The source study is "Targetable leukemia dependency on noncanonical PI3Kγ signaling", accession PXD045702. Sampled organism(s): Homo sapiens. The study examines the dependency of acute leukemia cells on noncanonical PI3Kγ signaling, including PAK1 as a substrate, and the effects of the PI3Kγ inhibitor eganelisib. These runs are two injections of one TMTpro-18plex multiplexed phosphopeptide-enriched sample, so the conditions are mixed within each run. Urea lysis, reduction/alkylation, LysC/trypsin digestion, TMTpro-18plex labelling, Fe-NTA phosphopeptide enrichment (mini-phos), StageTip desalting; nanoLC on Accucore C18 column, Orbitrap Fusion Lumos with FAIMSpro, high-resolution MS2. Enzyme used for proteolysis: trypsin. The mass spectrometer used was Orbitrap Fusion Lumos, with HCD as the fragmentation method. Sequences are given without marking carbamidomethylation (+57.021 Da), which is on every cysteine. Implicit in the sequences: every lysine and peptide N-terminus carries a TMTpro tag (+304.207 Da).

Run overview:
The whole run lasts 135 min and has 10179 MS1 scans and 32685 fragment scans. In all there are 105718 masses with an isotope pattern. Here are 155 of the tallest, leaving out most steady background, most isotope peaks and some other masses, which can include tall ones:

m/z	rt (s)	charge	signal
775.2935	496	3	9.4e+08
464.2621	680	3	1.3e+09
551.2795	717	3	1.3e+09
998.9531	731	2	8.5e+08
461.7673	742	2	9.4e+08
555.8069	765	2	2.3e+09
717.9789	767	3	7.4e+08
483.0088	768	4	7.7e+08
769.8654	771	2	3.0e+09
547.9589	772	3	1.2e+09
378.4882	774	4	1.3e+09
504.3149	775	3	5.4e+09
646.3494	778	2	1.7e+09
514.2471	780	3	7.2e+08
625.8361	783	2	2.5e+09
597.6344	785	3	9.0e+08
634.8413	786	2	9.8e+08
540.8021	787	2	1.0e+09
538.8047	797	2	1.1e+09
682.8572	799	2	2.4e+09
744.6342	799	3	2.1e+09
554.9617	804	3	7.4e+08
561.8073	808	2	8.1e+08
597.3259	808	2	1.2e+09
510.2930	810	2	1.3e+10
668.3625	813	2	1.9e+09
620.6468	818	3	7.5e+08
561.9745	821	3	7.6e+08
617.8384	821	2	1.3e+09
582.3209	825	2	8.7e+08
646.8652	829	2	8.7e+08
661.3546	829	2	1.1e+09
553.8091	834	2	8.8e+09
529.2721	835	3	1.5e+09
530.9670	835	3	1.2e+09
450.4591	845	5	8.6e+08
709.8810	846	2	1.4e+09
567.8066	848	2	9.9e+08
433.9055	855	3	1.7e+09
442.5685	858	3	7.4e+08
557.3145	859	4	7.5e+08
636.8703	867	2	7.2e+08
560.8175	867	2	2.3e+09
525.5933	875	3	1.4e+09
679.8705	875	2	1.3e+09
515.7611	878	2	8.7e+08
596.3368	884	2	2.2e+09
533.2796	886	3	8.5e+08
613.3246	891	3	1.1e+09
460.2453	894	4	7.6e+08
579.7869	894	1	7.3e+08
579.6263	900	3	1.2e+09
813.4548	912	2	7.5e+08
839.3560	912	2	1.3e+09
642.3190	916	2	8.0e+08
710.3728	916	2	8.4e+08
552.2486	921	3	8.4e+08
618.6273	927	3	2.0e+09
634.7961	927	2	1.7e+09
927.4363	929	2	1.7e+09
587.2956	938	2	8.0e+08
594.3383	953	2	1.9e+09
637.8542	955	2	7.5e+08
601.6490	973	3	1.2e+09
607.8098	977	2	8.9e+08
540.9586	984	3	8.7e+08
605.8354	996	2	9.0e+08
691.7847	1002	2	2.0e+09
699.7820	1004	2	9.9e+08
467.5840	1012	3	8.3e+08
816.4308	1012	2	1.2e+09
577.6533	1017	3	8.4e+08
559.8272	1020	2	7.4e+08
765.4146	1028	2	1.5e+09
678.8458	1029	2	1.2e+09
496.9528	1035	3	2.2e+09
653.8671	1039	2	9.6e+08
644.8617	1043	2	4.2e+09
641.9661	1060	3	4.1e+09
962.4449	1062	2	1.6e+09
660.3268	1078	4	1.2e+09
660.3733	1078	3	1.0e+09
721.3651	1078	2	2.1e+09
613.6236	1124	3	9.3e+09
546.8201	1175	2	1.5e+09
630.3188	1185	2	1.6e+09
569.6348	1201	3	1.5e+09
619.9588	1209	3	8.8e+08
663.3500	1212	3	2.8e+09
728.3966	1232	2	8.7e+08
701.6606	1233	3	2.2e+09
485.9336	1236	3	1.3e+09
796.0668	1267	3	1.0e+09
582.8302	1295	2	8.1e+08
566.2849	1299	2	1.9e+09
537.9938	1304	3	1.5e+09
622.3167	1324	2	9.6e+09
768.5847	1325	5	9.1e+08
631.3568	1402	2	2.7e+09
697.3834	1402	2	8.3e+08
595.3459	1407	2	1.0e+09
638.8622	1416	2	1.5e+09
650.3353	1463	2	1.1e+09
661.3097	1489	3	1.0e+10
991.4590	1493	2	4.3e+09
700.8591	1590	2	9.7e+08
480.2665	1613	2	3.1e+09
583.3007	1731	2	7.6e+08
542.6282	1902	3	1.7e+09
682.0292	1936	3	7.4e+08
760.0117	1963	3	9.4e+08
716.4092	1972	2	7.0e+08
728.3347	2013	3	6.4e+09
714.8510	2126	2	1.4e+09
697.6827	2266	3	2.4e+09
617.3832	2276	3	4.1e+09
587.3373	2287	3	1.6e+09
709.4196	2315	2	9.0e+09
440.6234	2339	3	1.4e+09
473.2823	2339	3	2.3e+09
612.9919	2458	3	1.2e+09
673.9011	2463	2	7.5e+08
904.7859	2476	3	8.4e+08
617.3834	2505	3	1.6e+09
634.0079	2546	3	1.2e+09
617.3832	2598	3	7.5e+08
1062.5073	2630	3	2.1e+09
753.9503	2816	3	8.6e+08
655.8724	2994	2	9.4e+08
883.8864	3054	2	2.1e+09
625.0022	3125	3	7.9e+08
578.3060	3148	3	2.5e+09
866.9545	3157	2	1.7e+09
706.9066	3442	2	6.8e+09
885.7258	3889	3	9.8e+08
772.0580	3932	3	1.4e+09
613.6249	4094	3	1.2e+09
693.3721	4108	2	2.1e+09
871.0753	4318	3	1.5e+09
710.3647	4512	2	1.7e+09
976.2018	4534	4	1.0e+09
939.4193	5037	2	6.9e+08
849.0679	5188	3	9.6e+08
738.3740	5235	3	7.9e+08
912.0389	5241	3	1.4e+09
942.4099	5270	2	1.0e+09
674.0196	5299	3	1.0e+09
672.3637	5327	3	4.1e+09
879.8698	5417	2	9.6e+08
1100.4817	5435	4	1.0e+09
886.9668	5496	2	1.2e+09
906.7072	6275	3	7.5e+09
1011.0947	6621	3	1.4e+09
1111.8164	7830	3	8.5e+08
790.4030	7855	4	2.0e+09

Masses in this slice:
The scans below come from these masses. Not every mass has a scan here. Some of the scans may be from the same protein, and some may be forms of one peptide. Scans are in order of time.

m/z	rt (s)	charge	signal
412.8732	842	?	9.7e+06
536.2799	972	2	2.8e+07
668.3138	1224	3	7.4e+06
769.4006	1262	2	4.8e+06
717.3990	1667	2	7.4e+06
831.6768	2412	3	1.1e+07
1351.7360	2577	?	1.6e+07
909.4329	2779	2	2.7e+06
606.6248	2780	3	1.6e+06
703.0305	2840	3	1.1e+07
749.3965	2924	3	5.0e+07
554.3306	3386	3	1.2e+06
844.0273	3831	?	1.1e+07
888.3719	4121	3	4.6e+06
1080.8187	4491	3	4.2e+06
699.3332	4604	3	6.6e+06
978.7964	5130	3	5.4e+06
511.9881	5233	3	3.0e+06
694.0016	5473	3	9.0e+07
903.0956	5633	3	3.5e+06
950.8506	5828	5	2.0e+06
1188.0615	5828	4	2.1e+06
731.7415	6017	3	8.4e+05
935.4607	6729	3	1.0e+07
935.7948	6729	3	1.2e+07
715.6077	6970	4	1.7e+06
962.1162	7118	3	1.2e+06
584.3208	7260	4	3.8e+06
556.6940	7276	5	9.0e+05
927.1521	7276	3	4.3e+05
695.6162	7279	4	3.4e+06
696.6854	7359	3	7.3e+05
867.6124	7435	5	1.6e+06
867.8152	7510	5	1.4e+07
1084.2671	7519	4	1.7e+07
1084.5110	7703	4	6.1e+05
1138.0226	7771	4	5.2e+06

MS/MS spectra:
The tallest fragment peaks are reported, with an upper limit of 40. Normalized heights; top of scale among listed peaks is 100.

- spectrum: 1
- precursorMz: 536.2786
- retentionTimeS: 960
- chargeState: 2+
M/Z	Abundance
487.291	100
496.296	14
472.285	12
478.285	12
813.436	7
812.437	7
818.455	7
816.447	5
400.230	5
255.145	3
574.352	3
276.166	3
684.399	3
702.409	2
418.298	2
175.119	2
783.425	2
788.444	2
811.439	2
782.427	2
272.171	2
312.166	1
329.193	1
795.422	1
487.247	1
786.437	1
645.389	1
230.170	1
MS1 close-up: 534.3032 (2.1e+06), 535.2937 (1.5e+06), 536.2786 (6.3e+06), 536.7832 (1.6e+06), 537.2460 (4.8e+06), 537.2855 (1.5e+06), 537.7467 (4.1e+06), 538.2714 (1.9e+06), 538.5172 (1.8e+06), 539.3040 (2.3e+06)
Peak annotations: 175.119 is y1, 255.145 is y2-NH3, 272.171 is y2, 312.166 is y3-NH3, 329.193 is y3, 400.230 is y4, 418.298 is b1, 487.291 is p-H3PO4(2+), 574.352 is b3-H3PO4, 645.389 is b4-H3PO4, 702.409 is b5-H3PO4
Peptide candidates:
  LSS(ph)AGPR [0.60]
  LS(ph)SAGPR [0.35]
The doubt is over which residue is modified.

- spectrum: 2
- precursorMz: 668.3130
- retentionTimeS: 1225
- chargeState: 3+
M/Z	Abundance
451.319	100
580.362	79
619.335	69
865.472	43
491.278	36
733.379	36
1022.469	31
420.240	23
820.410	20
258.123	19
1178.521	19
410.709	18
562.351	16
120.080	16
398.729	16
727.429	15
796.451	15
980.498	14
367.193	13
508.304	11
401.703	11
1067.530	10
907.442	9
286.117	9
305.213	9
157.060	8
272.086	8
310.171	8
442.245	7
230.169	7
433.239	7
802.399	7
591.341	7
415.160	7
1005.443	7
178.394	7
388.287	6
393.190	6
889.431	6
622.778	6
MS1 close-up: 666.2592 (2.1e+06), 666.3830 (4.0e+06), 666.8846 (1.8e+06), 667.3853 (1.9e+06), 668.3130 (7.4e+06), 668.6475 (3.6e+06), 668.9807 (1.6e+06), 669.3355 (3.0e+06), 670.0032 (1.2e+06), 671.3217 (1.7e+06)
Peak annotations: 120.080 is F immonium, 305.213 is whole tag, 398.729 is y4-H3PO4(2+), 420.240 is b1, 442.245 is y5-H3PO4(2+), 451.319 is y1, 491.278 is b2, 562.351 is y2-H2O, 580.362 is y2, 591.341 is a3, 619.335 is b3, 727.429 is y3, 733.379 is b4, 796.451 is y4-H3PO4, 802.399 is b5-H2O, 820.410 is b5, 889.431 is b6-H2O, 907.442 is b6, 1005.443 is b7-NH3, 1022.469 is b7, 1178.521 is b9-H3PO4
Peptide candidates:
  DAQNSSDSS(ph)FEK [0.95]

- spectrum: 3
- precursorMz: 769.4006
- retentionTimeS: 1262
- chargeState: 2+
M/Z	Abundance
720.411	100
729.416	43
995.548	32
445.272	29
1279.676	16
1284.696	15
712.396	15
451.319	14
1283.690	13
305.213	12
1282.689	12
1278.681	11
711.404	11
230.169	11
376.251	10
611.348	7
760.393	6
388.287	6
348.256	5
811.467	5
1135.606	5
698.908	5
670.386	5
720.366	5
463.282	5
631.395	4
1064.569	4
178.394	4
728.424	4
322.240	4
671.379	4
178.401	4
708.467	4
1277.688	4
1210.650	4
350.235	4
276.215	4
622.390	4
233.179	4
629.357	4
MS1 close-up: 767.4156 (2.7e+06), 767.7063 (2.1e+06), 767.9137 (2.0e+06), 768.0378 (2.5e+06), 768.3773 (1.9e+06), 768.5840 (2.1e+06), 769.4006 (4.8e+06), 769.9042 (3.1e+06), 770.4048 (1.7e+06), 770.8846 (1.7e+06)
Peak annotations: 305.213 is whole tag, 348.256 is a1, 376.251 is b1, 445.272 is b2-H3PO4, 451.319 is y1, 611.348 is y2, 629.357 is b4-H3PO4, 712.396 is y3, 720.411 is p-H3PO4(2+), 728.424 is b5-H3PO4, 760.393 is p-H2O(2+), 811.467 is y4, 995.548 is y6, 1064.569 is y7-H3PO4
Peptide candidates:
  AS(ph)PSVTCK [0.90]
  ASPS(ph)VTCK [0.05]
The doubt is over which residue is modified.

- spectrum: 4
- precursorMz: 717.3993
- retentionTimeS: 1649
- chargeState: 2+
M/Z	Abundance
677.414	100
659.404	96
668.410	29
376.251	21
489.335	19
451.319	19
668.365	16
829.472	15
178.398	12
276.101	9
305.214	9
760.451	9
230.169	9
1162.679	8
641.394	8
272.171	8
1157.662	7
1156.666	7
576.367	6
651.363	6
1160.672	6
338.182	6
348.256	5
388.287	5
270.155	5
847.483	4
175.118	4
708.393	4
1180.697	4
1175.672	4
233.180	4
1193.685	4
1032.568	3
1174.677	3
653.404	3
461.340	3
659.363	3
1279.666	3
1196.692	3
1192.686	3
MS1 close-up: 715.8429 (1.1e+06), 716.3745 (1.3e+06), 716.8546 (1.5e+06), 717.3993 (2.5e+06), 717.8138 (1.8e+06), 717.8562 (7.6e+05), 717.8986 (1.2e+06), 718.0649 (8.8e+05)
Peak annotations: 305.214 is whole tag, 348.256 is a1, 376.251 is b1, 451.319 is y1, 461.340 is a2, 489.335 is b2, 576.367 is b3, 659.404 is b4-H3PO4, 668.410 is p-H3PO4(2+), 677.414 is y3, 708.393 is p-H2O(2+), 760.451 is y4-H3PO4, 847.483 is y5-H3PO4
Peptide candidates:
  AIST(ph)PEK [0.99]

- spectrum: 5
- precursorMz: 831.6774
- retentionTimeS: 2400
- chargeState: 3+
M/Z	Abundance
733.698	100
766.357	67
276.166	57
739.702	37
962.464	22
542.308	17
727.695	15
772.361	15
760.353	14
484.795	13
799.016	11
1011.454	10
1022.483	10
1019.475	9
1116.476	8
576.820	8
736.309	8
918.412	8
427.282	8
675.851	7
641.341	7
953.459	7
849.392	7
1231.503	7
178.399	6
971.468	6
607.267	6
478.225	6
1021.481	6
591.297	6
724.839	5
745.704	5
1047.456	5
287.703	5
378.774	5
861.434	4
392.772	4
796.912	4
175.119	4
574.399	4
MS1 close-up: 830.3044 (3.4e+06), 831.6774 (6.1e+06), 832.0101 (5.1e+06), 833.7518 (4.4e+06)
Peak annotations: 175.119 is y1, 276.166 is y2, 287.703 is b2(2+), 392.772 is b4(2+), 427.282 is b5-H3PO4(2+), 478.225 is y4, 484.795 is b6-H3PO4(2+), 542.308 is b7-H3PO4(2+), 574.399 is b2, 591.297 is b7(2+), 607.267 is y5, 736.309 is y6, 799.016 is p-H3PO4(3+), 849.392 is y7, 918.412 is y8-H3PO4, 1047.456 is y9-H3PO4
Peptide candidates:
  LRPIS(ph)DDS(ph)ES(ph)IEESDTR [0.98]

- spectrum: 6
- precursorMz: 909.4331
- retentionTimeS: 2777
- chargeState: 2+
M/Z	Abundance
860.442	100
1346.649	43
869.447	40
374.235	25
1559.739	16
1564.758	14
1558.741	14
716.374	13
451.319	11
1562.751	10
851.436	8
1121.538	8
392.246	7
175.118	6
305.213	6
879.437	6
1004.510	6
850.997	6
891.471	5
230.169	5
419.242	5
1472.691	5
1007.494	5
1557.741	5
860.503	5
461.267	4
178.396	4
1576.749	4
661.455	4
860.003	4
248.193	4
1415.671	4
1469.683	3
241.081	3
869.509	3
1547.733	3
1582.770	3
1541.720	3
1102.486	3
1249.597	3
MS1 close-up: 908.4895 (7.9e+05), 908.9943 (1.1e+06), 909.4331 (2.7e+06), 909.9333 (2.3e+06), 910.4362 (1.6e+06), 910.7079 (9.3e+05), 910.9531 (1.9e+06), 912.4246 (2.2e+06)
Peak annotations: 175.118 is y1, 305.213 is whole tag, 419.242 is y3, 716.374 is y6, 860.442 is p-H3PO4(2+), 879.437 is y7, 1004.510 is b6-H3PO4, 1007.494 is y8, 1102.486 is b6, 1121.538 is y9, 1249.597 is y10, 1346.649 is y11
Peptide candidates:
  S(ph)PQNQYPAELMR [0.99]

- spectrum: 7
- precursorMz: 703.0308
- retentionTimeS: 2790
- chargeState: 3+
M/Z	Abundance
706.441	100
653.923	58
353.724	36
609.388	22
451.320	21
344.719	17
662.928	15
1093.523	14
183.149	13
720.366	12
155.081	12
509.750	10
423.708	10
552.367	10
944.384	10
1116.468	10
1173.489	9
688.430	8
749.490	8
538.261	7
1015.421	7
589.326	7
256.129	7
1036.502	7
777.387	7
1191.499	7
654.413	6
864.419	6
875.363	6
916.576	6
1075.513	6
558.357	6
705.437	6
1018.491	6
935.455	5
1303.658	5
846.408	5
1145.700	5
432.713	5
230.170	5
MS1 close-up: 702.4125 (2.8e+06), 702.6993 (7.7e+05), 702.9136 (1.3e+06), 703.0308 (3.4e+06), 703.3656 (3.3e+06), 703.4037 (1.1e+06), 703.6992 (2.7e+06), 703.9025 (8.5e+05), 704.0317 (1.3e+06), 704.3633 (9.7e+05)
Peak annotations: 155.081 is int(GP), 256.129 is int(TGP), 344.719 is y4-H2O(2+), 353.724 is y4(2+), 451.320 is y1, 552.367 is y2, 589.326 is b3-H3PO4, 609.388 is y3, 688.430 is y4-H2O, 706.441 is y4, 720.366 is b4-H3PO4, 777.387 is b5-H3PO4, 864.419 is b6-H3PO4, 875.363 is b5, 916.576 is y6, 935.455 is b7-H3PO4, 944.384 is b6-H2O, 1015.421 is b7-H2O, 1036.502 is b8-H3PO4, 1093.523 is b9-H3PO4, 1116.468 is b8-H2O, 1173.489 is b9-H2O, 1191.499 is b9, 1303.658 is b11-H3PO4
Peptide candidates:
  TNS(ph)MGSATGPLPGTK [0.75]
  T(ph)NSMGSATGPLPGTK [0.25]
The doubt is over which residue is modified.

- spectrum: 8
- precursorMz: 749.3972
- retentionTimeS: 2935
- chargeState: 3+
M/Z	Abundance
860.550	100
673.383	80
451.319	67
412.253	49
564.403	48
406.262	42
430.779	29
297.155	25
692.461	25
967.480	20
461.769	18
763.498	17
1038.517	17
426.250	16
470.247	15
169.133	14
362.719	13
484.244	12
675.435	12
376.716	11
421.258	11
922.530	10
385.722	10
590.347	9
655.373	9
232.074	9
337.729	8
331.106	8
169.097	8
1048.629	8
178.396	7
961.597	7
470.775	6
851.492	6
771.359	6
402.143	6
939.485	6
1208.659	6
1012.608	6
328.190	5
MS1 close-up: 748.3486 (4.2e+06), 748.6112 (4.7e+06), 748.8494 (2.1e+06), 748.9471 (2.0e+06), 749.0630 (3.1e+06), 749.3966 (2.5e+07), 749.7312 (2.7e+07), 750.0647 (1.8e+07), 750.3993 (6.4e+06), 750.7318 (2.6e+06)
Peak annotations: 169.097 is int(PA), 232.074 is int(AC), 297.155 is int(PAQ), 406.262 is b1, 430.779 is y5(2+), 451.319 is y1, 564.403 is y2, 590.347 is b3, 673.383 is b4-H3PO4, 675.435 is y3-NH3, 692.461 is y3, 763.498 is y4, 771.359 is b4, 860.550 is y5, 939.485 is a6, 961.597 is y6, 967.480 is b6, 1038.517 is b7, 1048.629 is y7, 1208.659 is y8
Peptide candidates:
  TPST(ph)PVACSTPAQLK [0.95]

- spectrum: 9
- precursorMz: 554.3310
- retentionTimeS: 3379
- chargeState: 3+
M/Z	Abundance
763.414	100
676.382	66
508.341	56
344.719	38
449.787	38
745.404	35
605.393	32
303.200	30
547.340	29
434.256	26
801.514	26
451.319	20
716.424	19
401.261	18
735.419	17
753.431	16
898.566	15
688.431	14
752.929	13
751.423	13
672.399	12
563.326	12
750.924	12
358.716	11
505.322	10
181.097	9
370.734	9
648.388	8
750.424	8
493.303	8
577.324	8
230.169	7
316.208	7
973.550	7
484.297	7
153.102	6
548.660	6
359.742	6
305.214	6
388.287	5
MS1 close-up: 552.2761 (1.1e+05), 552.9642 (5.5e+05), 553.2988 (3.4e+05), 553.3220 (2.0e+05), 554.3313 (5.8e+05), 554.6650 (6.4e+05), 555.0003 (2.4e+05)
Peak annotations: 153.102 is int(T(-h2o)P-CO), 181.097 is int(T(-h2o)P), 303.200 is y3(2+), 305.214 is whole tag, 344.719 is y4(2+), 401.261 is y5(2+), 434.256 is b1, 449.787 is y6(2+), 451.319 is y1, 484.297 is y7-H2O(2+), 493.303 is y7(2+), 508.341 is y2, 547.340 is b2, 605.393 is y3, 648.388 is a3, 676.382 is b3, 688.431 is y4, 735.419 is a4, 745.404 is b4-H2O, 763.414 is b4, 801.514 is y5, 898.566 is y6, 973.550 is b6
Peptide candidates:
  ELESPLT(-h2o)PGK [0.90]

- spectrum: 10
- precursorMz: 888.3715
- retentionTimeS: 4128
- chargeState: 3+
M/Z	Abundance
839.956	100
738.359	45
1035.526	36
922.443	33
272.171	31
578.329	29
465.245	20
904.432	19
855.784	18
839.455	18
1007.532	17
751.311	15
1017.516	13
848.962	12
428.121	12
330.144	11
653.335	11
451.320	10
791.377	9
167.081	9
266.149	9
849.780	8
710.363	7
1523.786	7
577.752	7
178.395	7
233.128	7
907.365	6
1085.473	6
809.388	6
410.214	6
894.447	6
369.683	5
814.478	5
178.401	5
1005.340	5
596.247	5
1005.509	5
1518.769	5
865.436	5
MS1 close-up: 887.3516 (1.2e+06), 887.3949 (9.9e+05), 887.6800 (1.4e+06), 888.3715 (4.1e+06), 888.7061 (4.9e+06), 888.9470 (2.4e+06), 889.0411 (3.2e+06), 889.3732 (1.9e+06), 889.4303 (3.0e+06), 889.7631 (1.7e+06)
Peak annotations: 272.171 is y2, 428.121 is int(PYS(ph)), 465.245 is b1, 578.329 is b2, 653.335 is y6-H3PO4, 710.363 is a3, 738.359 is b3, 751.311 is y6, 894.447 is a5, 904.432 is b5-H2O, 907.365 is y8-H3PO4, 922.443 is b5, 1005.340 is y8, 1007.532 is a6, 1017.516 is b6-H2O, 1035.526 is b6
Peptide candidates:
  CICPSLPYS(ph)PVSS(ph)PQSS(ph)PR [0.55]
  CICPSLPYS(ph)PVS(ph)SPQSS(ph)PR [0.10]
  CICPSLPYS(ph)PVSS(ph)PQS(ph)SPR [0.10]
  CICPSLPY(ph)SPVSS(ph)PQSS(ph)PR [0.05]
  none of these [0.20]
The doubt is over which residue is modified.

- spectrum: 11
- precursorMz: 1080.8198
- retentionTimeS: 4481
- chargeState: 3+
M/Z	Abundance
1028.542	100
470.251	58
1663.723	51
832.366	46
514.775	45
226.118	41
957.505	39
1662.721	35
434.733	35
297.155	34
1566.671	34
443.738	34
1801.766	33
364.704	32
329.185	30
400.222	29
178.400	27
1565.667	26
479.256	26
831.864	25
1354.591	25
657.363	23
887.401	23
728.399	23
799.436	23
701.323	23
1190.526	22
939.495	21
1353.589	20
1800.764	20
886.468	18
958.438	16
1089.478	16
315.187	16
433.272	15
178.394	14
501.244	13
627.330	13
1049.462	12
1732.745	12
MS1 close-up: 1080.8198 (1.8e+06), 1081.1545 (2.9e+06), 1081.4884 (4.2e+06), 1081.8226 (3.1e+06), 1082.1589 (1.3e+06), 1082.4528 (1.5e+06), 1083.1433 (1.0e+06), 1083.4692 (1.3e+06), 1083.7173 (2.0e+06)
Peak annotations: 226.118 is int(PQ), 297.155 is int(APQ), 329.185 is b3(2+), 364.704 is b4(2+), 400.222 is b5(2+), 433.272 is b1, 434.733 is b6-H2O(2+), 443.738 is b6(2+), 470.251 is b7-H2O(2+), 479.256 is b7(2+), 501.244 is y3, 514.775 is b8(2+), 627.330 is b10(2+), 657.363 is b3, 701.323 is y5, 728.399 is b4, 799.436 is b5, 831.864 is y13(2+), 832.366 is y13(2+)+i, 886.468 is b6, 887.401 is y6, 939.495 is b7-H2O, 957.505 is b7, 958.438 is y7, 1028.542 is b8, 1089.478 is y8, 1190.526 is y9, 1353.589 is y10, 1354.591 is y10+i, 1565.667 is y12, 1566.671 is y12+i, 1662.721 is y13, 1663.723 is y13+i
Peptide candidates:
  QSHAASAAPQASS(ph)PPDYTMAWAEYYR [0.85]
  QSHAASAAPQAS(ph)SPPDYTMAWAEYYR [0.10]
The doubt is over which residue is modified.

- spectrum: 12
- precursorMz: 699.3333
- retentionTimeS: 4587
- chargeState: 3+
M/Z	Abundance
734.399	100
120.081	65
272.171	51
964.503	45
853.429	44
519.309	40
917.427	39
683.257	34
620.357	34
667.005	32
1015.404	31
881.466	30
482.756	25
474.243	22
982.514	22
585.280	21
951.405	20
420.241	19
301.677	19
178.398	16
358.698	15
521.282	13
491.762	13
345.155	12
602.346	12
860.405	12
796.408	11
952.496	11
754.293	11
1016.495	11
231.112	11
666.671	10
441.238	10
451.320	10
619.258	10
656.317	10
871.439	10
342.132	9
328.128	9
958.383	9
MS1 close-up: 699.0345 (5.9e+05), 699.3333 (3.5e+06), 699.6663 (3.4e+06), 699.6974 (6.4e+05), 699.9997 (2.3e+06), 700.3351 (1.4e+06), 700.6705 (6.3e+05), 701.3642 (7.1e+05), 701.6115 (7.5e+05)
Peak annotations: 120.081 is F immonium, 272.171 is y2, 342.132 is y5(2+), 420.241 is b1, 519.309 is b2, 585.280 is y5-H3PO4, 602.346 is b3-H2O, 619.258 is y5-CH4SO, 620.357 is b3, 656.317 is y6-H3PO4, 666.671 is p-H3PO4(3+), 683.257 is y5, 734.399 is b4, 754.293 is y6, 860.405 is y8-H3PO4, 881.466 is b5, 917.427 is y9-H3PO4, 951.405 is y9-CH4SO, 958.383 is y8, 964.503 is b6-H2O, 982.514 is b6, 1015.404 is y9, 1016.495 is y10-H3PO4
Peptide candidates:
  DVTNFTVGGFAPM(ox)S(ph)PR [0.99]

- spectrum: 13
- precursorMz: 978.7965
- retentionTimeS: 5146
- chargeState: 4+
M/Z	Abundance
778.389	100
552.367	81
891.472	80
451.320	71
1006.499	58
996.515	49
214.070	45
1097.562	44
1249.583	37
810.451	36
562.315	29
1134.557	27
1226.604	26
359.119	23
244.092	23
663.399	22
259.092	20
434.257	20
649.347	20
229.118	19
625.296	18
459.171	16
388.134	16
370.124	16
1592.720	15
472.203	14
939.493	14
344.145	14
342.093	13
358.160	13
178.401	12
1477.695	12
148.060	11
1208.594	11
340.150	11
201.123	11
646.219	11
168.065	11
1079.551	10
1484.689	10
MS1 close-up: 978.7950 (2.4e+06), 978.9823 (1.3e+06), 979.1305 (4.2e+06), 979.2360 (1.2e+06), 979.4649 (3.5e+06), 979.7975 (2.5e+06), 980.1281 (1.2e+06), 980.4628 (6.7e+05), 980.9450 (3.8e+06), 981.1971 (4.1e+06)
Peak annotations: nothing assigned
Peptide candidates: unidentified

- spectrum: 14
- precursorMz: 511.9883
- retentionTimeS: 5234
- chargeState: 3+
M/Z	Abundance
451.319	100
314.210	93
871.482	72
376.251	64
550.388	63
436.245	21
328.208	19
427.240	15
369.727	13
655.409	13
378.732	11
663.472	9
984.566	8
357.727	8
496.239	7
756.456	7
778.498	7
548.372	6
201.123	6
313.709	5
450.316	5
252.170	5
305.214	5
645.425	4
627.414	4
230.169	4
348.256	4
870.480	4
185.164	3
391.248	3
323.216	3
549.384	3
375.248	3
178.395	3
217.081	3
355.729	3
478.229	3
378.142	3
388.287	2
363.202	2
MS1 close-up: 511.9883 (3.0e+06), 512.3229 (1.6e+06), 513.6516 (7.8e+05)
Peak annotations: 217.081 is int(TD), 305.214 is whole tag, 348.256 is a1, 376.251 is b1, 451.319 is y1, 496.239 is int(PS(-h2o)LTD), 550.388 is y2, 627.414 is a4, 655.409 is b4, 663.472 is y3, 756.456 is b5, 778.498 is y4, 871.482 is b6, 984.566 is b7
Peptide candidates:
  APS(-h2o)LTDLVK [0.85]
  none of these [0.15]

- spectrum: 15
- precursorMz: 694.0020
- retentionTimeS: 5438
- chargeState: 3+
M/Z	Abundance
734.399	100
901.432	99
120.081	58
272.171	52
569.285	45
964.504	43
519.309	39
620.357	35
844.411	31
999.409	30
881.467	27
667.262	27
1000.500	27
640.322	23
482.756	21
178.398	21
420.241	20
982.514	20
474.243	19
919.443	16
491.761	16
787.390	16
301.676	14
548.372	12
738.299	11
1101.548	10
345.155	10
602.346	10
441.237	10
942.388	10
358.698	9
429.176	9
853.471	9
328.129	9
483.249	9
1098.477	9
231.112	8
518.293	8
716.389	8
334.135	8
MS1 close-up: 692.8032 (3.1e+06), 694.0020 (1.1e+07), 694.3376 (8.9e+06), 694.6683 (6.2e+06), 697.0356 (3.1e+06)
Against scan 12, this peptide measures about 15.99 Da lighter. Shared peaks include scan 12's b1, b2, b3, b4, b5, b6 and y2. Shifted by that mass, divided by the ion's charge: that scan's y5 to 667.262, y5(2+) to 334.135, y6 to 738.299, y8 to 942.388, y9 to 999.409.
Peak annotations: 120.081 is F immonium, 272.171 is y2, 334.135 is y5(2+), 420.241 is b1, 519.309 is b2, 569.285 is y5-H3PO4, 602.346 is b3-H2O, 620.357 is b3, 640.322 is y6-H3PO4, 667.262 is y5, 716.389 is b4-H2O, 734.399 is b4, 738.299 is y6, 787.390 is y7-H3PO4, 844.411 is y8-H3PO4, 853.471 is a5, 881.467 is b5, 901.432 is y9-H3PO4, 942.388 is y8, 964.504 is b6-H2O, 982.514 is b6, 999.409 is y9, 1000.500 is y10-H3PO4, 1098.477 is y10, 1101.548 is y11-H3PO4
Peptide candidates:
  DVTNFTVGGFAPMS(ph)PR [0.99]

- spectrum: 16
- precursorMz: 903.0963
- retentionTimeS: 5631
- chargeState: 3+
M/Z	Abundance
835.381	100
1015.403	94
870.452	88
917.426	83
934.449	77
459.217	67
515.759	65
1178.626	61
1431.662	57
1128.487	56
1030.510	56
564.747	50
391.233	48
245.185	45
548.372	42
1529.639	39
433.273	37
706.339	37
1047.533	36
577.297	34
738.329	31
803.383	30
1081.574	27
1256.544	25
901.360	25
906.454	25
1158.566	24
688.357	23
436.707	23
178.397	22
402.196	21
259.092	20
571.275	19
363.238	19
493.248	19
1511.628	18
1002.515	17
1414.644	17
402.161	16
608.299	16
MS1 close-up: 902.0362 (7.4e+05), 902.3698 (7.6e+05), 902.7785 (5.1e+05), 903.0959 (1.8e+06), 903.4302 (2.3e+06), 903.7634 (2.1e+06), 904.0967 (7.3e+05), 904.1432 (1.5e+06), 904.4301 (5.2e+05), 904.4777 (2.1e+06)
Peak annotations: 245.185 is y2, 259.092 is int(EE), 391.233 is int(PPPV), 402.161 is int(QGTD), 433.273 is b1, 577.297 is int(PPPVGE), 688.357 is b4-H3PO4, 803.383 is b5-H3PO4, 901.360 is b5, 917.426 is b6-H3PO4, 1015.403 is b6, 1030.510 is b7-H3PO4, 1081.574 is y10, 1128.487 is b7, 1158.566 is b8-H3PO4, 1178.626 is y11, 1256.544 is b8, 1431.662 is b11-H3PO4, 1511.628 is b11-H2O, 1529.639 is b11
Peptide candidates:
  QGS(ph)EDNLQGTDPPPVGEEEVLL [0.90]

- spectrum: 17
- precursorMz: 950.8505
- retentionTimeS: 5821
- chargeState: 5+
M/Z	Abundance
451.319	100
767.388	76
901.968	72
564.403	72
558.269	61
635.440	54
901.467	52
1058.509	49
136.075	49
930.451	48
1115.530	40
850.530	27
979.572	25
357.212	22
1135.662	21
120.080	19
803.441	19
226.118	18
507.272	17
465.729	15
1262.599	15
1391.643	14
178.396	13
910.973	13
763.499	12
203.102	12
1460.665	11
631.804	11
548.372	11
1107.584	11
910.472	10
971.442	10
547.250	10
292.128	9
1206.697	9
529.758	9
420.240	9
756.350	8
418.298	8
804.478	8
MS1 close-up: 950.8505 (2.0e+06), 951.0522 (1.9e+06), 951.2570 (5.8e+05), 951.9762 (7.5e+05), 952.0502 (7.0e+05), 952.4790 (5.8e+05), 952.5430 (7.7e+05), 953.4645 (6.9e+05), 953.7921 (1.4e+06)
Peak annotations: 120.080 is F immonium, 136.075 is Y immonium, 226.118 is int(PGA), 292.128 is int(YQ), 420.240 is b1, 451.319 is y1, 507.272 is b2, 547.250 is int(PSYAQ), 564.403 is y2, 635.440 is y3, 763.499 is y4, 767.388 is b4, 803.441 is y13(2+), 850.530 is y5, 930.451 is b5, 979.572 is y6, 1058.509 is b6, 1107.584 is y20-H3PO4(2+), 1115.530 is b7, 1135.662 is y8, 1206.697 is y9, 1262.599 is b8, 1391.643 is b9, 1460.665 is b10-H2O
Peptide candidates:
  DSPYYQGFESYYSPSYAQSS(ph)PGALNPSSQAGVESQALK picked at isotope +1 [0.40]
  DSPYYQGFESYYS(ph)PSYAQSSPGALNPSSQAGVESQALK picked at isotope +1 [0.25]
  DSPYYQGFESYYSPSYAQS(ph)SPGALNPSSQAGVESQALK picked at isotope +1 [0.10]
  DSPYYQGFES(ph)YYSPSYAQSSPGALNPSSQAGVESQALK picked at isotope +1 [0.05]
  none of these [0.20]
The doubt is over which residue is modified.

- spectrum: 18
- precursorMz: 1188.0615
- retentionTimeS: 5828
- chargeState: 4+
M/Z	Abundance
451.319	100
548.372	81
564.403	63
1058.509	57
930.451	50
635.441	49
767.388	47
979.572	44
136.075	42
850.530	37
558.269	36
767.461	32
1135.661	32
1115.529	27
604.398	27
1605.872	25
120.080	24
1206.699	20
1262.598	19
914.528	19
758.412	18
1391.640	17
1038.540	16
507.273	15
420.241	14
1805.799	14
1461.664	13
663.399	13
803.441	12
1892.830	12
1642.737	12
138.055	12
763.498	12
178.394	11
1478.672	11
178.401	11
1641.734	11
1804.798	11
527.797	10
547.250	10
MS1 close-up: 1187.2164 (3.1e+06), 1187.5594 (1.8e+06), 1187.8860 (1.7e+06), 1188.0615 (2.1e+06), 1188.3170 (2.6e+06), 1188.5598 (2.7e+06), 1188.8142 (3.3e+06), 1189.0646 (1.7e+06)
Peak annotations: 120.080 is F immonium, 136.075 is Y immonium, 420.241 is b1, 451.319 is y1, 507.273 is b2, 547.250 is int(PSYAQ), 564.403 is y2, 635.441 is y3, 763.498 is y4, 767.388 is b4, 803.441 is y13(2+), 850.530 is y5, 930.451 is b5, 979.572 is y6, 1058.509 is b6, 1115.529 is b7, 1135.661 is y8, 1206.699 is y9, 1262.598 is b8, 1391.640 is b9, 1478.672 is b10, 1605.872 is y13, 1641.734 is b11, 1642.737 is b11+i, 1804.798 is b12, 1805.799 is b12+i
Peptide candidates:
  DSPYYQGFESYYSPSYAQSS(ph)PGALNPSSQAGVESQALK [0.40]
  DSPYYQGFESYYS(ph)PSYAQSSPGALNPSSQAGVESQALK [0.40]
  DSPYYQGFESYYSPS(ph)YAQSSPGALNPSSQAGVESQALK [0.10]
  DSPYYQGFESYYSPSYAQS(ph)SPGALNPSSQAGVESQALK [0.10]
The doubt is over which residue is modified.

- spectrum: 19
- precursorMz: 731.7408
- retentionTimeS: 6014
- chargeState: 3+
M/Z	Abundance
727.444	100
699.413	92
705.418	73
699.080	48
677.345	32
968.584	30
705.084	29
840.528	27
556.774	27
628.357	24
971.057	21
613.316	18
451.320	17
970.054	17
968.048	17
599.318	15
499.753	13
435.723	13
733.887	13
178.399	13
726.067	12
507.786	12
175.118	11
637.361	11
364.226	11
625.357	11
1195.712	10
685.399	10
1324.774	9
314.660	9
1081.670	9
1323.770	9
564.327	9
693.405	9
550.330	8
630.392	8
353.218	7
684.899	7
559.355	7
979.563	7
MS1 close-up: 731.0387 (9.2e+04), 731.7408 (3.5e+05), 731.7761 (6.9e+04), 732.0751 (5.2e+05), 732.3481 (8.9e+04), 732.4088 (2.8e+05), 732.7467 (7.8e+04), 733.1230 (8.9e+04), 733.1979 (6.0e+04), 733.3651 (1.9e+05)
Peak annotations: 175.118 is y1, 314.660 is b2(2+), 353.218 is int(LPAA), 364.226 is y7(2+), 435.723 is b4(2+), 499.753 is b5(2+), 507.786 is b6-H3PO4(2+), 556.774 is b6(2+), 559.355 is y5, 564.327 is b7-H3PO4(2+), 613.316 is b7(2+), 628.357 is b8-H3PO4(2+), 630.392 is y6, 677.345 is b8(2+), 684.899 is b9-H3PO4(2+), 685.399 is b9-H3PO4(2+)+i, 699.080 is p-H3PO4(3+), 699.413 is p-H3PO4(3+)+i, 726.067 is p-NH3(3+), 727.444 is y7, 733.887 is b9(2+), 840.528 is y8, 968.584 is y9, 1081.670 is y10, 1195.712 is y11, 1323.770 is y12, 1324.774 is y12+i
Peptide candidates:
  RS(ph)LEQNIQLPAALLSR [0.99]

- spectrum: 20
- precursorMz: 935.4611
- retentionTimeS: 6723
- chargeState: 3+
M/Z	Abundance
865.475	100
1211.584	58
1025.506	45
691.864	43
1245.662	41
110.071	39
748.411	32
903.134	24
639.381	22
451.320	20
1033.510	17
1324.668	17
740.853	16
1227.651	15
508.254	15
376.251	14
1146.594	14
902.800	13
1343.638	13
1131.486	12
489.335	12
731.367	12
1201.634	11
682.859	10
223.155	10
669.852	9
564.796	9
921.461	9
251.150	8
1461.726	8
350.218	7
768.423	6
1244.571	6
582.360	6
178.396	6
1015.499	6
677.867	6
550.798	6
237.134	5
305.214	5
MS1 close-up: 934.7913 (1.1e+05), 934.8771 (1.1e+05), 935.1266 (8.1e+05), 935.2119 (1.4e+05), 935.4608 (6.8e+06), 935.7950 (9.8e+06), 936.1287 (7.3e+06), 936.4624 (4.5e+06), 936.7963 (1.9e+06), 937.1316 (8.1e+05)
Peak annotations: 110.071 is H immonium, 223.155 is int(HI-CO), 237.134 is int(VH), 251.150 is int(HI), 305.214 is whole tag, 350.218 is int(IVH), 376.251 is b1, 451.320 is y1, 489.335 is b2, 582.360 is y2, 639.381 is y3, 691.864 is b11-H3PO4(2+), 731.367 is y9(2+), 740.853 is b11(2+), 748.411 is b5, 768.423 is y4, 865.475 is y5, 902.800 is p-H3PO4(3+), 903.134 is p-H3PO4(3+)+i, 921.461 is b14-H3PO4(2+), 1025.506 is y6, 1033.510 is b8-H3PO4, 1131.486 is b8, 1146.594 is b9-H3PO4, 1211.584 is y7, 1244.571 is b9, 1245.662 is b10-H3PO4, 1324.668 is y8, 1343.638 is b10, 1461.726 is y9
Peptide candidates:
  AIGSDTS(ph)DIVHIWCPEGMK [0.40]
  AIGSDT(ph)SDIVHIWCPEGMK [0.40]
  AIGS(ph)DTSDIVHIWCPEGMK [0.20]
The doubt is over which residue is modified.

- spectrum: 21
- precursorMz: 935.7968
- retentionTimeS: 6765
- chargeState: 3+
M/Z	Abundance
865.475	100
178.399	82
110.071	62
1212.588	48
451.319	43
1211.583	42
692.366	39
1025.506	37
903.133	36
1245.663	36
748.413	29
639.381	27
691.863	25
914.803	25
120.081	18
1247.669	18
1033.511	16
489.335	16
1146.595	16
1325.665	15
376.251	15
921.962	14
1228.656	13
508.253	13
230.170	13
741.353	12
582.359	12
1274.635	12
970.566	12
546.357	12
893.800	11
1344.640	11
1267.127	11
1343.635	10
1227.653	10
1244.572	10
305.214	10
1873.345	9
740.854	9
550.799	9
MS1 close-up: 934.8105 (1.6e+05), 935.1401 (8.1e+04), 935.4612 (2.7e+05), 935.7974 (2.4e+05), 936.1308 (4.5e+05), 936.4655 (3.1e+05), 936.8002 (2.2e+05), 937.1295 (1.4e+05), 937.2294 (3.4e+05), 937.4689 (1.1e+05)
Peak annotations: 110.071 is H immonium, 305.214 is whole tag, 376.251 is b1, 451.319 is y1, 489.335 is b2, 546.357 is b3, 582.359 is y2, 639.381 is y3, 691.863 is b11-H3PO4(2+), 692.366 is b11-H3PO4(2+)+i, 740.854 is b11(2+), 741.353 is b11(2+)+i, 748.413 is b5, 865.475 is y5, 1025.506 is y6, 1033.511 is b8-H3PO4, 1146.595 is b9-H3PO4, 1211.583 is y7, 1212.588 is y7+i, 1244.572 is b9, 1245.663 is b10-H3PO4, 1343.635 is b10, 1344.640 is b10+i
Peptide candidates:
  AIGSDTS(ph)DIVHIWCPEGMK picked at isotope +1 [0.50]
  AIGSDT(ph)SDIVHIWCPEGMK picked at isotope +1 [0.35]
  AIGS(ph)DTSDIVHIWCPEGMK picked at isotope +1 [0.15]
The doubt is over which residue is modified.

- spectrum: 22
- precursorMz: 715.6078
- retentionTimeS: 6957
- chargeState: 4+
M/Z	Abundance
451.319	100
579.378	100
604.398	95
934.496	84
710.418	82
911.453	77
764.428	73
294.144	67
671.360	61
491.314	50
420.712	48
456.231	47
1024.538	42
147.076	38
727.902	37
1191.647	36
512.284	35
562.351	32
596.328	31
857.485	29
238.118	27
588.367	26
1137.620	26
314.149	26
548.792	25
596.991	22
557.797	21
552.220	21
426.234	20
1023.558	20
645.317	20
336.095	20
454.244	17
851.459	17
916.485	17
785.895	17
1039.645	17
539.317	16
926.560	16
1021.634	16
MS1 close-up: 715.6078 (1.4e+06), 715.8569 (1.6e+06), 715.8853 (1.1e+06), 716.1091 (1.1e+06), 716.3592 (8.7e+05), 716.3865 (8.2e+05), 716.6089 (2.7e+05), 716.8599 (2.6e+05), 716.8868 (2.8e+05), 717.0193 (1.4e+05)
Peak annotations: 336.095 is int(PAS(ph)), 426.234 is int(PTIN), 451.319 is y1, 491.314 is b2, 512.284 is y6-H3PO4(2+), 539.317 is int(PTINI), 562.351 is y2-NH3, 579.378 is y2, 596.328 is y8-H3PO4(2+), 604.398 is b3, 645.317 is y8(2+), 710.418 is y3, 764.428 is b4, 851.459 is b5, 857.485 is y4, 934.496 is b6-H3PO4, 1023.558 is y6-H3PO4, 1191.647 is y8-H3PO4
Peptide candidates:
  SVLCST(ph)PTINIPAS(ph)PFMQK [0.95]

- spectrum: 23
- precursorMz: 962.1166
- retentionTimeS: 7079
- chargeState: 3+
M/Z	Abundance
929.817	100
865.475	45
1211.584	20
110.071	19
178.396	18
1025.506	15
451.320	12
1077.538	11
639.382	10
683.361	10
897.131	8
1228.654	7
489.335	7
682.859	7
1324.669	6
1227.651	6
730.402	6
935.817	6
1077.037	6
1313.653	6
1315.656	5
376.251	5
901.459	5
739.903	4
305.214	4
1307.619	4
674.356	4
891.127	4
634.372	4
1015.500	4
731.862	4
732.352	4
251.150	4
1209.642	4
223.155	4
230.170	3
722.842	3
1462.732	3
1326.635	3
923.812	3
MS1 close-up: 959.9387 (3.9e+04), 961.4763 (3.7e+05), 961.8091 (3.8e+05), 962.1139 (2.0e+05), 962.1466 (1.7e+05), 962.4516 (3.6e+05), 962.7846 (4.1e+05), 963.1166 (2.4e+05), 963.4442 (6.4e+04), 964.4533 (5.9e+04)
Peak annotations: 110.071 is H immonium, 305.214 is whole tag, 376.251 is b1, 451.320 is y1, 489.335 is b2, 639.382 is y3, 730.402 is b5-H3PO4, 865.475 is y5, 1025.506 is y6, 1211.584 is y7, 1324.669 is y8
Peptide candidates:
  AIGS(ph)DTS(ph)DIVHIWCPEGMK [0.65]
  AIGS(ph)DT(ph)SDIVHIWCPEGMK [0.20]
  AIGSDT(ph)S(ph)DIVHIWCPEGMK [0.10]
The doubt is over which residue is modified.

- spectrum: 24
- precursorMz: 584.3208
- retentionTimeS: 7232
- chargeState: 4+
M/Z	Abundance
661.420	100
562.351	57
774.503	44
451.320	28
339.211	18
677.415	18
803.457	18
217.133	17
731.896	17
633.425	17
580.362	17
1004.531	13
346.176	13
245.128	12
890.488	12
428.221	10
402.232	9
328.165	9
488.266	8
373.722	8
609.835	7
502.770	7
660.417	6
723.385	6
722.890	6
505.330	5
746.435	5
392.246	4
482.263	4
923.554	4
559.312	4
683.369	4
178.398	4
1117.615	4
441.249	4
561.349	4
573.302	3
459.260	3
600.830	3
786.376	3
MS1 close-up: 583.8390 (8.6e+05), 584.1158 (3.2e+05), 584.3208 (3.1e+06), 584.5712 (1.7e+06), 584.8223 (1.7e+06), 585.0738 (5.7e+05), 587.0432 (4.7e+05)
Peak annotations: 217.133 is int(PF-CO), 245.128 is int(PF), 328.165 is int(PFT-H2O), 339.211 is y3(2+), 346.176 is int(PFT), 373.722 is y4-H3PO4(2+), 392.246 is b1, 402.232 is y5-H3PO4(2+), 451.320 is y1, 459.260 is int(LPFT), 502.770 is y7-H3PO4(2+), 505.330 is b2, 559.312 is y8-H3PO4(2+), 562.351 is b3, 573.302 is int(PFTLN), 580.362 is y2, 609.835 is y9-H3PO4(2+), 633.425 is a4, 661.420 is b4, 677.415 is y3, 683.369 is y10-H3PO4(2+), 731.896 is y11-H3PO4(2+), 746.435 is y4-H3PO4, 774.503 is b5, 803.457 is y5-H3PO4, 890.488 is y6-H3PO4, 1004.531 is y7-H3PO4, 1117.615 is y8-H3PO4
Peptide candidates:
  SLGVLPFTLNSGS(ph)PEK [0.99]

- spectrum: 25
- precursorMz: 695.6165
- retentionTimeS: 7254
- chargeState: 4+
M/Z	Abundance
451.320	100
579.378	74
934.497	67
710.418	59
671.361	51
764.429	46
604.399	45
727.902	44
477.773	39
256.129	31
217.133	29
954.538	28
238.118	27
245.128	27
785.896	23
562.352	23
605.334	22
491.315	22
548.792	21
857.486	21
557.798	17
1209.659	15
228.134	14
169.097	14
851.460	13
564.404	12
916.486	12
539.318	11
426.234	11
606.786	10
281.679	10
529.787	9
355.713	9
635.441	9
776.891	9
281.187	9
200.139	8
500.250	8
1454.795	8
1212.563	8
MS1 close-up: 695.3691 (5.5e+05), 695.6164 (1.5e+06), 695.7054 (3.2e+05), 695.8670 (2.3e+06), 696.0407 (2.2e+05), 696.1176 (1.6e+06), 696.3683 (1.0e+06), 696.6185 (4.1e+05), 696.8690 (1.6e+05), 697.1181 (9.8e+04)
Against scan 22, this peptide measures about 79.97 Da lighter. Shared peaks include scan 22's b2, b3, b4, b5, y1, y2, y3 and y4. Shifted by that mass, divided by the ion's charge: that scan's y8(2+) to 605.334.
Peak annotations: 169.097 is int(PA), 200.139 is int(IN-CO), 217.133 is int(PF-CO), 228.134 is int(IN), 238.118 is int(PAS-H2O), 245.128 is int(PF), 256.129 is int(PAS), 281.679 is y2-NH3(2+), 355.713 is y3(2+), 426.234 is int(PTIN), 451.320 is y1, 477.773 is y5(2+), 491.315 is b2, 500.250 is int(PASPF), 539.318 is int(PTINI), 562.352 is y2-NH3, 579.378 is y2, 604.399 is b3, 605.334 is y8(2+), 710.418 is y3, 764.429 is b4, 851.460 is b5, 857.486 is y4, 934.497 is b6-H3PO4, 954.538 is y5, 1209.659 is y8, 1212.563 is b8-H2O
Peptide candidates:
  SVLCST(ph)PTINIPASPFMQK [0.95]

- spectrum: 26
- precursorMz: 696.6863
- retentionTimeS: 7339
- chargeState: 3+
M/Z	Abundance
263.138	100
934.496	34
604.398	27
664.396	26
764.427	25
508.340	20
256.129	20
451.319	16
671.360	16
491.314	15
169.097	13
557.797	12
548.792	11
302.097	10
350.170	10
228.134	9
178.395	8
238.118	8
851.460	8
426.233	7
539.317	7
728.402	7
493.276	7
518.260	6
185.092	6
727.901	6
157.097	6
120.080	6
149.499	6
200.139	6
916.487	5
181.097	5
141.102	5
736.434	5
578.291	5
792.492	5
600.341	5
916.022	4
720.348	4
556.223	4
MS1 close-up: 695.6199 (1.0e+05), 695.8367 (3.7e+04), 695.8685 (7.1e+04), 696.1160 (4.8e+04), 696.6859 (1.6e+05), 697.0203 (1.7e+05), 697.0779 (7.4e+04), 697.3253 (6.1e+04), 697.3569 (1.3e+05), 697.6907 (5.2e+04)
Relative to scan 25, this peptide measures about 691.40 Da lighter. The peaks in common include scan 25's b2, b3, b4 and b5. Moved by the same mass: scan 25's y5 to 263.138 (y2 here), y8 to 518.260 (y5 here).
Peak annotations: 120.080 is F immonium, 141.102 is int(PA-CO), 157.097 is int(SP-CO), 169.097 is int(PA), 185.092 is int(SP), 200.139 is int(IN-CO), 228.134 is int(IN), 238.118 is int(PAS-H2O), 256.129 is int(PAS), 263.138 is y2, 350.170 is y3, 426.233 is int(PTIN), 491.314 is b2, 518.260 is y5, 539.317 is int(PTINI), 604.398 is b3, 736.434 is a4, 764.427 is b4, 851.460 is b5, 934.496 is b6-H3PO4
Peptide candidates:
  SVLCST(ph)PTINIPASPF [0.90]
  SVLCSTPT(ph)INIPASPF [0.05]
The doubt is over which residue is modified.

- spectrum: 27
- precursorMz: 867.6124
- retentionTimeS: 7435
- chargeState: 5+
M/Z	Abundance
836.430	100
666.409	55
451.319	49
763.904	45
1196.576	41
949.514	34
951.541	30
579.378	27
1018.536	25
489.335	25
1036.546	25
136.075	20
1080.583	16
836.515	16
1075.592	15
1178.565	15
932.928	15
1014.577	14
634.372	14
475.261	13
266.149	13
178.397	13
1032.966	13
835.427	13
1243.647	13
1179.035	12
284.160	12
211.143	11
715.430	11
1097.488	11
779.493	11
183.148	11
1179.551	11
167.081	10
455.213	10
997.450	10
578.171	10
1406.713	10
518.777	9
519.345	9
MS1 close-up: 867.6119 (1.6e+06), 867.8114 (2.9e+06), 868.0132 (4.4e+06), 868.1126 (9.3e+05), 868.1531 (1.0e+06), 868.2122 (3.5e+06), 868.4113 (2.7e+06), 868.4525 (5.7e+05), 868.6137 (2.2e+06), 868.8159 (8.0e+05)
Peak annotations: 136.075 is Y immonium, 183.148 is int(PL-CO), 211.143 is int(PL), 266.149 is int(VPS-H2O), 284.160 is int(VPS), 451.319 is y1, 519.345 is b2, 579.378 is y2, 634.372 is b3, 666.409 is y3, 779.493 is y4, 836.430 is b5, 836.515 is y5, 949.514 is b6, 1018.536 is b7-H2O, 1036.546 is b7, 1178.565 is b8-H2O, 1196.576 is b8, 1406.713 is b10
Peptide candidates:
  TLDSDISCPLLES(ph)DLAYSDDDVPSVYENGLSQK [0.30]
  TLDSDISCPLLESDLAYS(ph)DDDVPSVYENGLSQK [0.25]
  TLDSDISCPLLESDLAYSDDDVPS(ph)VYENGLSQK [0.25]
  TLDSDISCPLLESDLAYSDDDVPSVY(ph)ENGLSQK [0.05]
The doubt is over which residue is modified.

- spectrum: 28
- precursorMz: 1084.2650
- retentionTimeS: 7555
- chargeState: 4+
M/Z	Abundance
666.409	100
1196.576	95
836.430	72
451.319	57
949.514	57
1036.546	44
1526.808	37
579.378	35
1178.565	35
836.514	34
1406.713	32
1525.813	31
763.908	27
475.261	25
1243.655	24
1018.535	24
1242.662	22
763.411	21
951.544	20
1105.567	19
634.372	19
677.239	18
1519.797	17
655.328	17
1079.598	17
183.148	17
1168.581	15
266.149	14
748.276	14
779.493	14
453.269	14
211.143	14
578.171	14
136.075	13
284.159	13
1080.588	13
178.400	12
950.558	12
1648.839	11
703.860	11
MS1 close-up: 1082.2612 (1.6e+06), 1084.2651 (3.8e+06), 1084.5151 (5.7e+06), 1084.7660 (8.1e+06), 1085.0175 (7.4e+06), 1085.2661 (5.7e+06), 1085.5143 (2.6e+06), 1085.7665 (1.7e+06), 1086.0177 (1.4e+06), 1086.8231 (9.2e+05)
Peak annotations: 136.075 is Y immonium, 183.148 is int(PL-CO), 211.143 is int(PL), 266.149 is int(VPS-H2O), 284.159 is int(VPS), 451.319 is y1, 453.269 is int(PLLE), 579.378 is y2, 634.372 is b3, 655.328 is int(PLLESD), 666.409 is y3, 763.411 is y11(2+), 763.908 is y11(2+)+i, 779.493 is y4, 836.430 is b5, 836.514 is y5, 949.514 is b6, 950.558 is y6, 1018.535 is b7-H2O, 1036.546 is b7, 1079.598 is y7, 1168.581 is a8, 1178.565 is b8-H2O, 1196.576 is b8, 1242.662 is y8, 1243.655 is y8+i, 1406.713 is b10, 1519.797 is b11, 1525.813 is y11, 1526.808 is y11+i, 1648.839 is b12
Peptide candidates:
  TLDSDISCPLLESDLAYS(ph)DDDVPSVYENGLSQK [0.50]
  TLDSDISCPLLES(ph)DLAYSDDDVPSVYENGLSQK [0.45]
The doubt is over which residue is modified.

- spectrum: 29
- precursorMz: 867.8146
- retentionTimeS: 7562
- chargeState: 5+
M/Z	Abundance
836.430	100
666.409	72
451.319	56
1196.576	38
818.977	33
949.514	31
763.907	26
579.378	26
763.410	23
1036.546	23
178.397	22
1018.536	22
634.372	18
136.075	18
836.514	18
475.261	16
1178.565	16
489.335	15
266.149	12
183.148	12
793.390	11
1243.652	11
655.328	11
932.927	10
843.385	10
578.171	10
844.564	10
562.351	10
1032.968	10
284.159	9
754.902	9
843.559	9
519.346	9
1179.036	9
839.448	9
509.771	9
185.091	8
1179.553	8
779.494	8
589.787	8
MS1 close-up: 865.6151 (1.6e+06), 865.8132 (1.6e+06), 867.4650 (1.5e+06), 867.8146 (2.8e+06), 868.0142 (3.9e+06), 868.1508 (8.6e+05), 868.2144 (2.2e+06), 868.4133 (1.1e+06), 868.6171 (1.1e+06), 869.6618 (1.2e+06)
Peak annotations: 136.075 is Y immonium, 185.091 is int(PS), 266.149 is int(VPS-H2O), 284.159 is int(VPS), 451.319 is y1, 519.346 is b2, 562.351 is y2-NH3, 579.378 is y2, 634.372 is b3, 666.409 is y3, 754.902 is y11-H2O(2+), 763.907 is y11(2+), 779.494 is y4, 836.430 is b5, 836.514 is y5, 949.514 is b6, 1018.536 is b7-H2O, 1036.546 is b7, 1178.565 is b8-H2O, 1196.576 is b8, 1243.652 is y8
Peptide candidates:
  TLDSDISCPLLES(ph)DLAYSDDDVPSVYEN(deam)GLSQK [0.60]
  TLDSDISCPLLES(ph)DLAYSDDDVPSVYENGLSQK picked at isotope +1 [0.15]
  TLDSDISCPLLESDLAYS(ph)DDDVPSVYENGLSQK picked at isotope +1 [0.15]
  none of these [0.10]

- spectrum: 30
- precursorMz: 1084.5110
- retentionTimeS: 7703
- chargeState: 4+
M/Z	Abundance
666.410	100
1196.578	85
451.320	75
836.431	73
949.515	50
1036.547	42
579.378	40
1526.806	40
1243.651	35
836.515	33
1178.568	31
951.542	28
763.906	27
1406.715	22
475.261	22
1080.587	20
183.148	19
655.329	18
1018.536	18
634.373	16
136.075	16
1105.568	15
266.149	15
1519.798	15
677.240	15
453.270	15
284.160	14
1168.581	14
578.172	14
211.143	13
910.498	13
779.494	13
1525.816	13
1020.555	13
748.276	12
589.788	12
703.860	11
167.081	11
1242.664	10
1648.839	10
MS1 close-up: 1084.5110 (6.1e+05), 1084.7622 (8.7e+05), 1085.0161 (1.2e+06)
Peak annotations: 136.075 is Y immonium, 183.148 is int(PL-CO), 211.143 is int(PL), 266.149 is int(VPS-H2O), 284.160 is int(VPS), 451.320 is y1, 453.270 is int(PLLE), 579.378 is y2, 634.373 is b3, 655.329 is int(PLLESD), 666.410 is y3, 763.906 is y11(2+), 779.494 is y4, 836.431 is b5, 836.515 is y5, 949.515 is b6, 951.542 is y6, 1018.536 is b7-H2O, 1036.547 is b7, 1080.587 is y7, 1168.581 is a8, 1178.568 is b8-H2O, 1196.578 is b8, 1243.651 is y8, 1406.715 is b10, 1519.798 is b11, 1526.806 is y11, 1648.839 is b12
Peptide candidates:
  TLDSDISCPLLESDLAY(ph)SDDDVPSVYEN(deam)GLSQK [0.90]

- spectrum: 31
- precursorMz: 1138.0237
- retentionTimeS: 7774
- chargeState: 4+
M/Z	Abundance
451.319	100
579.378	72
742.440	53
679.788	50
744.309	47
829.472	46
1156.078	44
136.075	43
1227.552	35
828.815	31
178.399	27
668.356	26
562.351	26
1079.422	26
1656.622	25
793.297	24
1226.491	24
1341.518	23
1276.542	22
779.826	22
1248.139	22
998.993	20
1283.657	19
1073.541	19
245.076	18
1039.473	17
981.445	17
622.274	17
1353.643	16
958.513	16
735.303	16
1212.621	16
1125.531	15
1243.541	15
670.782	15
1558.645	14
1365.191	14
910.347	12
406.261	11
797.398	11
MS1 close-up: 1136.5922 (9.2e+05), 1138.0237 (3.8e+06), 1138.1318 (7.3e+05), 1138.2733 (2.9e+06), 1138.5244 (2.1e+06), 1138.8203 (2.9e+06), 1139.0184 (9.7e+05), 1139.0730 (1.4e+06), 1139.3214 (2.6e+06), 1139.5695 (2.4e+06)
Peak annotations: 136.075 is Y immonium, 245.076 is int(DE), 406.261 is b1, 451.319 is y1, 562.351 is y2-NH3, 579.378 is y2, 668.356 is b3, 742.440 is y3, 797.398 is b4, 829.472 is y4, 958.513 is y5, 981.445 is b6-H3PO4, 998.993 is y14(2+), 1073.541 is y6, 1079.422 is b6, 1156.078 is y17(2+), 1212.621 is y18(2+), 1226.491 is b7, 1227.552 is b19-H3PO4(2+), 1243.541 is b8-H3PO4, 1248.139 is y19(2+), 1276.542 is b19(2+), 1283.657 is y20(2+), 1341.518 is b8, 1365.191 is y21(2+), 1558.645 is b11-H3PO4, 1656.622 is b11
Peptide candidates:
  TFDES(ph)DFDDEAYYAALGTRPPINMEELDESYQK picked at isotope +1 [0.99]

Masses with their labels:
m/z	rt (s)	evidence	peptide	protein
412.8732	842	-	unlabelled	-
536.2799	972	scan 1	LSS(ph)AGPR (site uncertain)	ATAD2
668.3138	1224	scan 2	DAQNSSDSS(ph)FEK	ATAD2
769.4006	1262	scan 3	AS(ph)PSVTCK (site uncertain)	ZNF609
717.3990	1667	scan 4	AIST(ph)PEK	NCAPD3
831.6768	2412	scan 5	LRPIS(ph)DDS(ph)ES(ph)IEESDTR	CENPU
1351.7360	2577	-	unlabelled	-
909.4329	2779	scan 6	S(ph)PQNQYPAELMR	MCM7
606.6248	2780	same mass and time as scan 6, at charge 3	S(ph)PQNQYPAELMR	MCM7
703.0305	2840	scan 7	TNS(ph)MGSATGPLPGTK (site uncertain)	ZNF609
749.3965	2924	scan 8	TPST(ph)PVACSTPAQLK	ATAD2
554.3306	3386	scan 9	ELESPLT(-h2o)PGK	ZNF609
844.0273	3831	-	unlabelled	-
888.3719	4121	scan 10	CICPSLPYS(ph)PVSS(ph)PQSS(ph)PR (uncertain)	CAMKK2 (or a close relative), if the peptide is right
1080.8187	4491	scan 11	QSHAASAAPQASS(ph)PPDYTMAWAEYYR (site uncertain)	FUBP3
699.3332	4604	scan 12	DVTNFTVGGFAPM(ox)S(ph)PR	SUPT5H
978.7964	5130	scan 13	unlabelled	-
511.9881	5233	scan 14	APS(-h2o)LTDLVK	ZNF609
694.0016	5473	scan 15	DVTNFTVGGFAPMS(ph)PR	SUPT5H
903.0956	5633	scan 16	QGS(ph)EDNLQGTDPPPVGEEEVLL	CAMKK2
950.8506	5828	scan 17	DSPYYQGFESYYSPSYAQSS(ph)PGALNPSSQAGVESQALK picked at isotope +1 (only a guess)	ZNF609, if the peptide is right
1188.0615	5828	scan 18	DSPYYQGFESYYSPSYAQSS(ph)PGALNPSSQAGVESQALK (site uncertain)	ZNF609
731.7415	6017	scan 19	RS(ph)LEQNIQLPAALLSR	MCM7
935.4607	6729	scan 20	AIGSDTS(ph)DIVHIWCPEGMK (site uncertain)	CENPU
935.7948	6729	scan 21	AIGSDTS(ph)DIVHIWCPEGMK picked at isotope +1 (site uncertain)	CENPU
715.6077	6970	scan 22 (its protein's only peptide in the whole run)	SVLCST(ph)PTINIPAS(ph)PFMQK	PBK (rests on one peptide)
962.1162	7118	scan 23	AIGS(ph)DTS(ph)DIVHIWCPEGMK (site uncertain)	CENPU
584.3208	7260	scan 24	SLGVLPFTLNSGS(ph)PEK	NCAPD3
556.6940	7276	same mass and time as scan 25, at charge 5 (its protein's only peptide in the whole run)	SVLCST(ph)PTINIPASPFMQK	PBK (rests on one peptide)
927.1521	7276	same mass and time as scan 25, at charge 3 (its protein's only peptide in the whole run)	SVLCST(ph)PTINIPASPFMQK	PBK (rests on one peptide)
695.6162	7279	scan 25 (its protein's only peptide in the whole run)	SVLCST(ph)PTINIPASPFMQK	PBK (rests on one peptide)
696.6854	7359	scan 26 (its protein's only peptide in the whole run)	SVLCST(ph)PTINIPASPF (site uncertain)	PBK (rests on one peptide)
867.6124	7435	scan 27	TLDSDISCPLLES(ph)DLAYSDDDVPSVYENGLSQK (site uncertain)	ATAD2
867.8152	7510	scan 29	TLDSDISCPLLES(ph)DLAYSDDDVPSVYEN(deam)GLSQK (modification uncertain)	ATAD2
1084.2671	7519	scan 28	TLDSDISCPLLESDLAYS(ph)DDDVPSVYENGLSQK (site uncertain)	ATAD2
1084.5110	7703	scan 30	TLDSDISCPLLESDLAY(ph)SDDDVPSVYEN(deam)GLSQK	ATAD2
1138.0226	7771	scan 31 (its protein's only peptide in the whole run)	TFDES(ph)DFDDEAYYAALGTRPPINMEELDESYQK picked at isotope +1	PBK (rests on one peptide)

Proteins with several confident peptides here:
- Scans 1, 2, 8, 27, 28, 29 and 30: 4 peptides of ATPase family AAA domain-containing protein 2 (ATAD2, Q6PL18). These scans cover residues 80-91, 335-341, 734-766 and 1149-1163 of its 1390 residues.
- Scans 3, 7, 9, 14 and 18: 5 peptides of Zinc finger protein 609 (ZNF609, O15014). These scans cover residues 465-479, 740-749, 888-925, 1053-1061 and 1284-1291 of its 1411 residues. Scan 17 may belong here too.
- Scans 4 and 24: 2 peptides of Condensin-2 complex subunit D3 (NCAPD3, P42695). These scans cover residues 1372-1387 and 1412-1418 of its 1498 residues.
- Scans 5, 20, 21 and 23: 2 peptides of Centromere protein U (CENPU, Q71F23). These scans cover residues 132-148 and 226-244 of its 418 residues.
- Scans 6 and 19: 2 peptides of DNA replication licensing factor MCM7 (MCM7, P33993). These scans cover residues 121-132 and 499-514 of its 719 residues.
- Scans 22, 25, 26 and 31: 3 peptides of Lymphokine-activated killer T-cell-originated protein kinase (PBK, Q96KB5). These scans cover residues 19-37 and 260-292 of its 322 residues.